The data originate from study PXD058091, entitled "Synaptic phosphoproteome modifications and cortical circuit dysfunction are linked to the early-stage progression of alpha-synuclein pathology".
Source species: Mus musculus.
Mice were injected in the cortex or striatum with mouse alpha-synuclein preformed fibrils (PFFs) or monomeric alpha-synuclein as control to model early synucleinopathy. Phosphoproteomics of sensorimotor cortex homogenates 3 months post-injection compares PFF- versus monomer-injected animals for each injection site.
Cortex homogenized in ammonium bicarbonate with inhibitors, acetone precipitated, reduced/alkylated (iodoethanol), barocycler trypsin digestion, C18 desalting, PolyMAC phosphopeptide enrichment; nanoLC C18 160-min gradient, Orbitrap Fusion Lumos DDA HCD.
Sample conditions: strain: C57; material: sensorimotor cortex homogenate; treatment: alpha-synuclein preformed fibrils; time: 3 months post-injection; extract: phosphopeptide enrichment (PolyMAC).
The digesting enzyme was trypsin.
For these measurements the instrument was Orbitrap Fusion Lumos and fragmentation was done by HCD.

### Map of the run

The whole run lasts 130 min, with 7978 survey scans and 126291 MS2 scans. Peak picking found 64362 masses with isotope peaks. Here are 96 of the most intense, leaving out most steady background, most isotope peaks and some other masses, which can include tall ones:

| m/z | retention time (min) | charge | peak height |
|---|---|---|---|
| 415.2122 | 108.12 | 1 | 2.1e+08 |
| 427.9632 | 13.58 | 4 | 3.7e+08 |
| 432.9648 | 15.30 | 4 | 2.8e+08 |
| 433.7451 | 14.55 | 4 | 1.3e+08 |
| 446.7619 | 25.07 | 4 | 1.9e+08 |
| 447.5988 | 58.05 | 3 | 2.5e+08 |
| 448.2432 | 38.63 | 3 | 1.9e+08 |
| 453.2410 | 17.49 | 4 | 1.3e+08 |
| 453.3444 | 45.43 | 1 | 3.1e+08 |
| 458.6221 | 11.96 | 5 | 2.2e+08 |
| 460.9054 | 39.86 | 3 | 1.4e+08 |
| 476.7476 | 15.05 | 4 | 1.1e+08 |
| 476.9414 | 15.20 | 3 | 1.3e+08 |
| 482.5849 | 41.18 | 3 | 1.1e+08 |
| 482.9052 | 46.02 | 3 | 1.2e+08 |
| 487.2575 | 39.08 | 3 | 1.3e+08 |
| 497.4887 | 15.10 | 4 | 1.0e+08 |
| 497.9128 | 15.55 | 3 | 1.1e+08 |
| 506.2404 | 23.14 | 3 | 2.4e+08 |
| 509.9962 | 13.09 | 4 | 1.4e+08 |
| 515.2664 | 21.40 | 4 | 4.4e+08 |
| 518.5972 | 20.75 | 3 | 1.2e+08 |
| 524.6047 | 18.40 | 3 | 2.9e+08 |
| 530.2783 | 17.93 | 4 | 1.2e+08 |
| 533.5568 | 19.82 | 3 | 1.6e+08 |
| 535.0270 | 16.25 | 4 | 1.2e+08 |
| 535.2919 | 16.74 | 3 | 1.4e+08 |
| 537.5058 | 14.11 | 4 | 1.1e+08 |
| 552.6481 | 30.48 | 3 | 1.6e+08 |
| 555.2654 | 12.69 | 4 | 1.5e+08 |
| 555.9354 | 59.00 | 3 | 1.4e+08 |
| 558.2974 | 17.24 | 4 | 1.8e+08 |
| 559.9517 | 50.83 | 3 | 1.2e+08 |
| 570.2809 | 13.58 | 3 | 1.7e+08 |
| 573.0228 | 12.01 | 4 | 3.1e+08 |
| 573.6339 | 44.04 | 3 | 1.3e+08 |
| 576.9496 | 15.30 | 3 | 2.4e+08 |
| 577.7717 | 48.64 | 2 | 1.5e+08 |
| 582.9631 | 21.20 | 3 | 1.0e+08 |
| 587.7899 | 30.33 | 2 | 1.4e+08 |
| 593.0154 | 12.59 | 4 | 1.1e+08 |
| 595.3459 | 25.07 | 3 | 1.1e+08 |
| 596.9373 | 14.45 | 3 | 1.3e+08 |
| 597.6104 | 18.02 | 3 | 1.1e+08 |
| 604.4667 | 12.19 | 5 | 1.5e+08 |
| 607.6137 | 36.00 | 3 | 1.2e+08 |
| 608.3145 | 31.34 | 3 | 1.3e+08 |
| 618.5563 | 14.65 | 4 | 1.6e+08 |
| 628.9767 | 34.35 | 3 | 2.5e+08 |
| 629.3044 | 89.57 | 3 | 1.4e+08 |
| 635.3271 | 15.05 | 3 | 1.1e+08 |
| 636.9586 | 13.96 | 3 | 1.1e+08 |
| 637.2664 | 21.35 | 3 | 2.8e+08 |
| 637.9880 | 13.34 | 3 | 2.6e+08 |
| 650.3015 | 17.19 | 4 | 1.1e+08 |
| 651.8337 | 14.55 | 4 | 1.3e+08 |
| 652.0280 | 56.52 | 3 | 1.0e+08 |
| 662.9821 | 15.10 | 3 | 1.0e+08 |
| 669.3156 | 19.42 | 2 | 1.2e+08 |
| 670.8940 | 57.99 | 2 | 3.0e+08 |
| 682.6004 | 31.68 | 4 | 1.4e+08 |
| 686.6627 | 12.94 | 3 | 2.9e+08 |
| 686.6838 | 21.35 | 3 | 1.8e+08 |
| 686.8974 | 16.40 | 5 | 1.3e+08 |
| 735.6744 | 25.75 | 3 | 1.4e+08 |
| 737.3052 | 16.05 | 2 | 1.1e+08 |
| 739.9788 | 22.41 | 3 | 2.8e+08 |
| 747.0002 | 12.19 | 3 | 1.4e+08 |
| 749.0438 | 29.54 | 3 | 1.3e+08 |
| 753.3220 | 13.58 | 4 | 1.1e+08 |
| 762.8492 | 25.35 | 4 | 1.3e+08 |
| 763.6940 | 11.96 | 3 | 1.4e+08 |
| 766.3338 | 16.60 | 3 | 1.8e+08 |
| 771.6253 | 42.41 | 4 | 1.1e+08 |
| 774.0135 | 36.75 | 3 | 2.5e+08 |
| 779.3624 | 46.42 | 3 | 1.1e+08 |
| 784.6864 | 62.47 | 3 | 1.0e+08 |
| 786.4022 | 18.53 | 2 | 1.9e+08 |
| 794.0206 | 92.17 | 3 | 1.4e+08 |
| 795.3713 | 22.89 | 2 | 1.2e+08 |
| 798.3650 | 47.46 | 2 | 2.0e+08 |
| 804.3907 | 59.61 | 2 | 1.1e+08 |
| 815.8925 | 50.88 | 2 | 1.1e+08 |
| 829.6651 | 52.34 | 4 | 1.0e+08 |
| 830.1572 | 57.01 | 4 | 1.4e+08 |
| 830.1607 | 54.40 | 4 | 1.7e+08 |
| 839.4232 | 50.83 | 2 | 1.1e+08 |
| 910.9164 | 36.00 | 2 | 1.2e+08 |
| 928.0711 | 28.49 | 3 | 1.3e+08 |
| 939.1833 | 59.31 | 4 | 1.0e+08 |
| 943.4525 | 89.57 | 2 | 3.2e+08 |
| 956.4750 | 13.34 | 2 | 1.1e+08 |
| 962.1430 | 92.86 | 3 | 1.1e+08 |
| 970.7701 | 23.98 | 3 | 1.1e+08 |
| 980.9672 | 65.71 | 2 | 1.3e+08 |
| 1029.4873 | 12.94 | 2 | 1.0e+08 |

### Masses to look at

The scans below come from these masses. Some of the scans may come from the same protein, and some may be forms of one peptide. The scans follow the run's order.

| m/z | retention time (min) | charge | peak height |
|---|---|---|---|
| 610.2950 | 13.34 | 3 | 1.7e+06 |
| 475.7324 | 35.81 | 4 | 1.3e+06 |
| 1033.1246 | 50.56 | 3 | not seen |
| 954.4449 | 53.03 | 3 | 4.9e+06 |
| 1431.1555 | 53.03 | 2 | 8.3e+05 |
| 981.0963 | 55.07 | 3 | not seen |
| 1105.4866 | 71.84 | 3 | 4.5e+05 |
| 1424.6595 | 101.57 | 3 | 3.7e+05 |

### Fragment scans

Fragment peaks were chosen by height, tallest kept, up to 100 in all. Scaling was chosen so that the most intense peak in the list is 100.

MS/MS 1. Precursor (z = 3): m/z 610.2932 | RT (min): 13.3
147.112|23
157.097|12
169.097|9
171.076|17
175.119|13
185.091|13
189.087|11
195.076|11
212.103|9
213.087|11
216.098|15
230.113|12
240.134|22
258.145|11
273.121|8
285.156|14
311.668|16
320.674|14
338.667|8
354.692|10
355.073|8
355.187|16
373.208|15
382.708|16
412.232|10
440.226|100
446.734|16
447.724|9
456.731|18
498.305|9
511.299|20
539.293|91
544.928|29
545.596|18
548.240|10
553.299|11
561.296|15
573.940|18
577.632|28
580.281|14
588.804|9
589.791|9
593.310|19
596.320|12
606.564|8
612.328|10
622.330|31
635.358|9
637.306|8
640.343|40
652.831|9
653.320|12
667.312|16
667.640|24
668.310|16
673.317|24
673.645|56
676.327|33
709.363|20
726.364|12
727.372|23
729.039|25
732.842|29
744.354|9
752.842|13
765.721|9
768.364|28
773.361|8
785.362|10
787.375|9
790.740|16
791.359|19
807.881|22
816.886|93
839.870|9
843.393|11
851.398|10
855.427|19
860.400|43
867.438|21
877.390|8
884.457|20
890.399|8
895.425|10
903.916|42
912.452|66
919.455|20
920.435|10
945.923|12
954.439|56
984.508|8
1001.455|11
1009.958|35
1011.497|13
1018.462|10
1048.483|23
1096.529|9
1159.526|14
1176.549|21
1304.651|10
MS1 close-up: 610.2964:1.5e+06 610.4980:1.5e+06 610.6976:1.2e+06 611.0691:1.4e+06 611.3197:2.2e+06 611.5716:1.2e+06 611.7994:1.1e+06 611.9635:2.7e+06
Ions assigned:
147.112	y_1
373.208	y_3
498.305	b_4
635.358	b_5
382.708	b_6 2+
446.734	b_7 2+
589.791	b_10 2+
258.145	y_2-H2O
553.299	y_5-H3PO4
1096.529	y_10-H3PO4
768.364	b_13-H2O 2+
577.632	prec-H3PO4 3+
Candidate peptides:
1) LRVEHEQASQPT[Phospho]PEK	more likely than not, 75%
2) LRVEHEQAS[Phospho]QPTPEK	less likely, 10%
Source protein: Dystrobrevin alpha (Dtna, Q9D2N4)

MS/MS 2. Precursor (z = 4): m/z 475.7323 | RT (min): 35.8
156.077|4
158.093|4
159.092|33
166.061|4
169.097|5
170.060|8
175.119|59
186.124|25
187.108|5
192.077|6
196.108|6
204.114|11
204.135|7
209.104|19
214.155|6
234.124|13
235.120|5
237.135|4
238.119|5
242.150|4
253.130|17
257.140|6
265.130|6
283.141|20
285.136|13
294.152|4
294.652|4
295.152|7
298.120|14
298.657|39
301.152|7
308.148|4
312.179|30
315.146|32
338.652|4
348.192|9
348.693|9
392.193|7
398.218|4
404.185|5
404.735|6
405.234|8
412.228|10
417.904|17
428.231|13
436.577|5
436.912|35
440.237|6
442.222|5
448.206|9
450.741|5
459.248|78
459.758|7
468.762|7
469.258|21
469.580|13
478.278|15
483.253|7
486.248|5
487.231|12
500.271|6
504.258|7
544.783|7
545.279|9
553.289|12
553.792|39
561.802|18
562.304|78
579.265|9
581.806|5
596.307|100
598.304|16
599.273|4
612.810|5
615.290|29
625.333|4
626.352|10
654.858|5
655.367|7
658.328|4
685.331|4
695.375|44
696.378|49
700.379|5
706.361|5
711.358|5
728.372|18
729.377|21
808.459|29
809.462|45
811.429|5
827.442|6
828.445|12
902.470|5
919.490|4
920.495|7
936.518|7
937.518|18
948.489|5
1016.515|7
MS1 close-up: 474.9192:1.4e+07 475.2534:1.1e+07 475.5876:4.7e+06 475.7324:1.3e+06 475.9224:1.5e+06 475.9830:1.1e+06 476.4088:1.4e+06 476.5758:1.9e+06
Ions assigned:
204.135	y_2
448.206	y_4
338.652	y_6 2+
209.104	b_2
398.218	b_8 2+
612.810	b_12 2+
186.124	y_2-H2O
187.108	y_2-NH3
442.222	b_5-H2O
Candidate peptides:
1) AHPGPVVHISDNPMDEGK	about even, 45%
2) something unlisted	about even, 55%
Source protein: Syntaxin-binding protein 5 (Stxbp5, Q8K400), if the peptide is right
Likely interfering peptide: DGKWQIVHFHR/3 at m/z 474.92, with y_1 175.119, b_3 301.152, y_2 312.179, y_3 459.248, b_4 487.231, y_4 596.307, b_5 615.290, y_5 695.375, b_6 728.372, y_6 808.459, b_7 827.442, y_7 936.518

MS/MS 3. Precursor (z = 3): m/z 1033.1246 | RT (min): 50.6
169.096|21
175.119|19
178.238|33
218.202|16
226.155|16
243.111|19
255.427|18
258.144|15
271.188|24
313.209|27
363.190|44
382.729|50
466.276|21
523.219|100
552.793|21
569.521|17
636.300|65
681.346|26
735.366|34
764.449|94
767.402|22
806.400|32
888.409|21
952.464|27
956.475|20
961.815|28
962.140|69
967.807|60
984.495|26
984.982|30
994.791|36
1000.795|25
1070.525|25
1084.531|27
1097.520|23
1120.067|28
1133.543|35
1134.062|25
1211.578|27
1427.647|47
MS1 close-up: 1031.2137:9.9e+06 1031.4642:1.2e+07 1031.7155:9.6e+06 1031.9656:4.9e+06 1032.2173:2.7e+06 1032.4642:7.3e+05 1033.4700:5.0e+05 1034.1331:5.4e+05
Ions assigned:
363.190	y_3
523.219	y_4
636.300	y_5
735.366	y_6
806.400	y_7
1097.520	y_9
1211.578	y_10
1427.647	y_12
313.209	b_2
1133.543	b_10
258.144	y_2-H2O
764.449	b_7-H3PO4
382.729	b_7-H3PO4 2+
Candidate peptides:
1) RRPVSVS[Phospho]PSSS[Phospho]QEISENQYAVIC[Carbamidomethyl]SEK	less likely, 30%
2) RRPVSVS[Phospho]PSS[Phospho]SQEISENQYAVIC[Carbamidomethyl]SEK	less likely, 20%
3) RRPVSVS[Phospho]PS[Phospho]SSQEISENQYAVIC[Carbamidomethyl]SEK	less likely, 15%
4) RRPVSVS[Phospho]PSSSQEIS[Phospho]ENQYAVIC[Carbamidomethyl]SEK	less likely, 10%
5) something unlisted	less likely, 25%
Source protein: Syntaxin-binding protein 5 (Stxbp5, Q8K400), if the peptide is right

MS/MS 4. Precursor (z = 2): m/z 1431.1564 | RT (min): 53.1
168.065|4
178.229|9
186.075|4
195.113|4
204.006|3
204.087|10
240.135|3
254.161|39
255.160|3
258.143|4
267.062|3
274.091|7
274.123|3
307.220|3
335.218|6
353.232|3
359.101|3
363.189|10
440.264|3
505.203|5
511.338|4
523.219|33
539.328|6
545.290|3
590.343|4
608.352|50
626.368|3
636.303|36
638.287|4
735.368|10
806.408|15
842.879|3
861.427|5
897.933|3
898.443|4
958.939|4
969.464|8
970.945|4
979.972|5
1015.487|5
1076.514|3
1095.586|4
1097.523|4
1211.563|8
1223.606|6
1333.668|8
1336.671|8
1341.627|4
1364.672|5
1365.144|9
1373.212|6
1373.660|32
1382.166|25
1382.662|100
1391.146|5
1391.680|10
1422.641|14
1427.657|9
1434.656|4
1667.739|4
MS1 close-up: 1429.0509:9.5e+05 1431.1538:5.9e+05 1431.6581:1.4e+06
Ions assigned:
363.189	y_3
523.219	y_4
636.303	y_5
735.368	y_6
806.408	y_7
969.464	y_8
1097.523	y_9
1211.563	y_10
1427.657	y_12
254.161	b_2
353.232	b_3
440.264	b_4
539.328	b_5
1434.656	b_13
258.143	y_2-H2O
505.203	y_4-H2O
335.218	b_3-H2O
608.352	b_6-H3PO4
1223.606	b_12-H3PO4
1336.671	b_13-H3PO4
897.933	b_17-H3PO4 2+
511.338	a_5
1382.166	prec-H3PO4 2+
1422.641	prec-NH3 2+
274.123	int(IC[Carbamidomethyl])
Candidate peptides:
1) RPVSVS[Phospho]PSSSQEISENQYAVIC[Carbamidomethyl]SEK	about even, 40%
2) RPVSVSPS[Phospho]SSQEISENQYAVIC[Carbamidomethyl]SEK	less likely, 20%
3) RPVSVSPSSS[Phospho]QEISENQYAVIC[Carbamidomethyl]SEK	less likely, 20%
4) RPVSVSPSS[Phospho]SQEISENQYAVIC[Carbamidomethyl]SEK	less likely, 15%
Source protein: Syntaxin-binding protein 5 (Stxbp5, Q8K400)

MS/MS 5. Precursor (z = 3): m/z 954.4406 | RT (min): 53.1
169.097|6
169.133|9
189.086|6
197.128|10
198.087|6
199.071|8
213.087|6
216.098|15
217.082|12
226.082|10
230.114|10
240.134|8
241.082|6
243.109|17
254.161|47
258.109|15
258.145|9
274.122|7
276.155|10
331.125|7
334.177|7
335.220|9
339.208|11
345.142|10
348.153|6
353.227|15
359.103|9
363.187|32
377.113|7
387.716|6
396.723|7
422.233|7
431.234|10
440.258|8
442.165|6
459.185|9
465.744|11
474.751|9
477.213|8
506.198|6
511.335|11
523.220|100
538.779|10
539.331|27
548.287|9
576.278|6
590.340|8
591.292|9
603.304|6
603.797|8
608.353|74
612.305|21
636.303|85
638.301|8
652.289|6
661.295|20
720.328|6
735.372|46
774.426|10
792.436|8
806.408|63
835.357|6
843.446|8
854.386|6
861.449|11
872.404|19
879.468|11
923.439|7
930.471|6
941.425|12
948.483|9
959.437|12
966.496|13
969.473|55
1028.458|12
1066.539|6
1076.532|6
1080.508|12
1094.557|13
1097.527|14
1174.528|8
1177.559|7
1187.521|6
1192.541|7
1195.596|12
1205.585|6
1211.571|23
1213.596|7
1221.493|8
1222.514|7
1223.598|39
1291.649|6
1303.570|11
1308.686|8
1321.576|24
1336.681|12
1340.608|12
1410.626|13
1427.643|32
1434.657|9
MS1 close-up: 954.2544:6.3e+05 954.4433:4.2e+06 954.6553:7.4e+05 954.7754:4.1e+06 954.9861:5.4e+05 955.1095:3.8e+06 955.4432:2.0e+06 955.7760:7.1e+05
Ions assigned:
276.155	y_2
363.187	y_3
523.220	y_4
636.303	y_5
735.372	y_6
806.408	y_7
969.473	y_8
1097.527	y_9
1211.571	y_10
1340.608	y_11
1427.643	y_12
254.161	b_2
353.227	b_3
440.258	b_4
539.331	b_5
1192.541	b_11
1321.576	b_12
661.295	b_12 2+
1434.657	b_13
1028.458	b_18 2+
258.145	y_2-H2O
506.198	y_4-NH3
1080.508	y_9-NH3
1410.626	y_12-NH3
335.220	b_3-H2O
608.353	b_6-H3PO4
792.436	b_8-H3PO4
872.404	b_8-H2O
396.723	b_8-H3PO4 2+
879.468	b_9-H3PO4
959.437	b_9-H2O
966.496	b_10-H3PO4
1094.557	b_11-H3PO4
1174.528	b_11-H2O
1223.598	b_12-H3PO4
1303.570	b_12-H2O
612.305	b_12-H3PO4 2+
652.289	b_12-H2O 2+
1336.681	b_13-H3PO4
511.335	a_5
169.133	int(PV-CO)
189.086	int(SE-CO)
197.128	int(PV)
198.087	int(SQ-H2O)
199.071	int(SE-H2O)
216.098	int(SQ)
217.082	int(SE)
230.114	int(QE-CO)
243.109	int(NQ)
258.109	int(QE)
274.122	int(IC[Carbamidomethyl])
331.125	int(SEN)
334.177	int(YAV)
345.142	int(SQE)
359.103	int(C[Carbamidomethyl]SE-H2O)
377.113	int(C[Carbamidomethyl]SE)
459.185	int(SENQ)
477.213	int(NQYA)
Candidate peptides:
1) RPVSVS[Phospho]PSSSQEISENQYAVIC[Carbamidomethyl]SEK	almost certain, 98%
Source protein: Syntaxin-binding protein 5 (Stxbp5, Q8K400)

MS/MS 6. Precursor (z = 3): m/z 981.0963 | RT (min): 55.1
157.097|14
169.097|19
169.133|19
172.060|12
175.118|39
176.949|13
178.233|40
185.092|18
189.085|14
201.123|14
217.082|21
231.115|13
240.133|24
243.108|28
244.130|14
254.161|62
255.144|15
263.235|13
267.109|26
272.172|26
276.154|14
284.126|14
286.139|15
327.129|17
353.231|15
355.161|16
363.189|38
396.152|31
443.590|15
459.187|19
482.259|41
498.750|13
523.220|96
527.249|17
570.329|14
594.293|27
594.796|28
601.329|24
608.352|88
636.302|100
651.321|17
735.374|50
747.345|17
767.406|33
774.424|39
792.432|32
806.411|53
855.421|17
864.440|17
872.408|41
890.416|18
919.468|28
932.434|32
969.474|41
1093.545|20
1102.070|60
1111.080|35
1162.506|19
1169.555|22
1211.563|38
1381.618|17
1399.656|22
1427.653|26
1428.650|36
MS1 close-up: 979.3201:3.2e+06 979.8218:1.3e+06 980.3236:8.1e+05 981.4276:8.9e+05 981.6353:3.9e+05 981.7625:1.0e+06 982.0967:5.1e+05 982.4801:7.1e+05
Ions assigned:
276.154	y_2
363.189	y_3
523.220	y_4
636.302	y_5
735.374	y_6
806.411	y_7
969.474	y_8
1427.653	y_12
254.161	b_2
353.231	b_3
890.416	b_8
608.352	b_6-H3PO4
792.432	b_8-H3PO4
872.408	b_8-H2O
459.187	int(SENQ)
1428.650	y_12 isotope
Candidate peptides:
1) RPVSVS[Phospho]PSS[Phospho]SQEISENQYAVIC[Carbamidomethyl]SEK	about even, 45%
2) RPVSVS[Phospho]PSSS[Phospho]QEISENQYAVIC[Carbamidomethyl]SEK	about even, 40%
3) something unlisted	less likely, 15%
Source protein: Syntaxin-binding protein 5 (Stxbp5, Q8K400)

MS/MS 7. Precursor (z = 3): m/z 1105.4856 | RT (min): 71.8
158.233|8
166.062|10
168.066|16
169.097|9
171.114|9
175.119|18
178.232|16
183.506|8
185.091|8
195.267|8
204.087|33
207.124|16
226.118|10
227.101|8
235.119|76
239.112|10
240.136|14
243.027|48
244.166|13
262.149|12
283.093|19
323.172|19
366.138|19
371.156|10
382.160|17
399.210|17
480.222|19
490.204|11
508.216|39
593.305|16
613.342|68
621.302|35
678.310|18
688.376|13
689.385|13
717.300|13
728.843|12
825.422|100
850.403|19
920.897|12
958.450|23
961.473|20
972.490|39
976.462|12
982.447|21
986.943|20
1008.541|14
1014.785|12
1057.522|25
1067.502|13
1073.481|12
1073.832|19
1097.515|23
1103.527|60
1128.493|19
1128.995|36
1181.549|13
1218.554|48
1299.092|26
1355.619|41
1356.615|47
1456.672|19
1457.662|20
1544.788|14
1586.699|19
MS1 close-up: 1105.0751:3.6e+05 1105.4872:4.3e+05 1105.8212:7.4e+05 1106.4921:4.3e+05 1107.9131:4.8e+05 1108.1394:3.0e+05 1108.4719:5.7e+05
Ions assigned:
175.119	y_1
262.149	y_2
399.210	y_3
613.342	y_5
825.422	y_7
972.490	y_8
1103.527	y_9
1218.554	y_10
1355.619	y_11
1456.672	y_12
728.843	y_12 2+
1128.493	y_19 2+
371.156	b_4
508.216	b_5
621.302	b_6
678.310	b_7
490.204	b_5-H2O
961.473	b_10-H3PO4
920.897	b_17-H2O 2+
480.222	a_5
593.305	a_6
171.114	int(LG)
207.124	int(PH-CO)
227.101	int(PE)
235.119	int(PH)
239.112	int(TH)
1128.995	y_19 2+ isotope
1356.615	y_11 isotope
Candidate peptides:
1) ASDPHLGTLS[Phospho]PEDSELETHDMFPDTIHSR	more likely than not, 80%
2) ASDPHLGT[Phospho]LSPEDSELETHDMFPDTIHSR	less likely, 15%
Source protein: Mitogen-activated protein kinase kinase kinase kinase 2 (Map4k2, Q61161)

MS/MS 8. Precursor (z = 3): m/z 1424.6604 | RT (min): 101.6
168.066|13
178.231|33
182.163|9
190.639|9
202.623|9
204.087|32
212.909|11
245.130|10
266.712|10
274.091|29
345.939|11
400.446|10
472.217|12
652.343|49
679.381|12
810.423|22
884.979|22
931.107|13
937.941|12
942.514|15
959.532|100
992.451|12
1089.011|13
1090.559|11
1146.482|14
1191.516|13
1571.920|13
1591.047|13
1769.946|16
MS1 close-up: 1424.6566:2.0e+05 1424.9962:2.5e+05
Ions assigned:
652.343	y_5
959.532	y_8
1090.559	y_9
884.979	y_17 2+
472.217	b_4
942.514	y_8-NH3
1146.482	b_21-H3PO4 2+
245.130	int(LM)
Candidate peptides:
1) SQQQKPEEEAVS[Phospho]SSQS[Phospho]PTATEIPGPLGSGLMPPLPFFNK selected as M+1	less likely, 10%
2) SQQQKPEEEAVSS[Phospho]SQS[Phospho]PTATEIPGPLGSGLMPPLPFFNK selected as M+1	less likely, 10%
3) SQQQKPEEEAVSSS[Phospho]QS[Phospho]PTATEIPGPLGSGLMPPLPFFNK selected as M+1	less likely, 10%
4) SQQQKPEEEAVSSSQS[Phospho]PT[Phospho]ATEIPGPLGSGLMPPLPFFNK selected as M+1	less likely, 5%
5) something unlisted	more likely than not, 65%
Source protein: Reticulon-1 (Rtn1, Q8K0T0), if the peptide is right

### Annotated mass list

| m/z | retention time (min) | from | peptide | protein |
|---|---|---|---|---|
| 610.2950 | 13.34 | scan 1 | LRVEHEQASQPT[Phospho]PEK (site uncertain) | Dtna |
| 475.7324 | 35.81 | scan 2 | AHPGPVVHISDNPMDEGK (only a guess) | Stxbp5, if the peptide is right |
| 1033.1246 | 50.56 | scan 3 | RRPVSVS[Phospho]PSSS[Phospho]QEISENQYAVIC[Carbamidomethyl]SEK (only a guess) | Stxbp5, if the peptide is right |
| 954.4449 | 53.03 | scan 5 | RPVSVS[Phospho]PSSSQEISENQYAVIC[Carbamidomethyl]SEK | Stxbp5 |
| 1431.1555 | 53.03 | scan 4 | RPVSVS[Phospho]PSSSQEISENQYAVIC[Carbamidomethyl]SEK (site uncertain) | Stxbp5 |
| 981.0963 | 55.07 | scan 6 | RPVSVS[Phospho]PSS[Phospho]SQEISENQYAVIC[Carbamidomethyl]SEK (site uncertain) | Stxbp5 |
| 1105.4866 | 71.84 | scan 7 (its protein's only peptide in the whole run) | ASDPHLGTLS[Phospho]PEDSELETHDMFPDTIHSR (site uncertain) | Map4k2 (rests on one peptide) |
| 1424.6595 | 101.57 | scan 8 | SQQQKPEEEAVS[Phospho]SSQS[Phospho]PTATEIPGPLGSGLMPPLPFFNK selected as M+1 (only a guess) | Rtn1, if the peptide is right |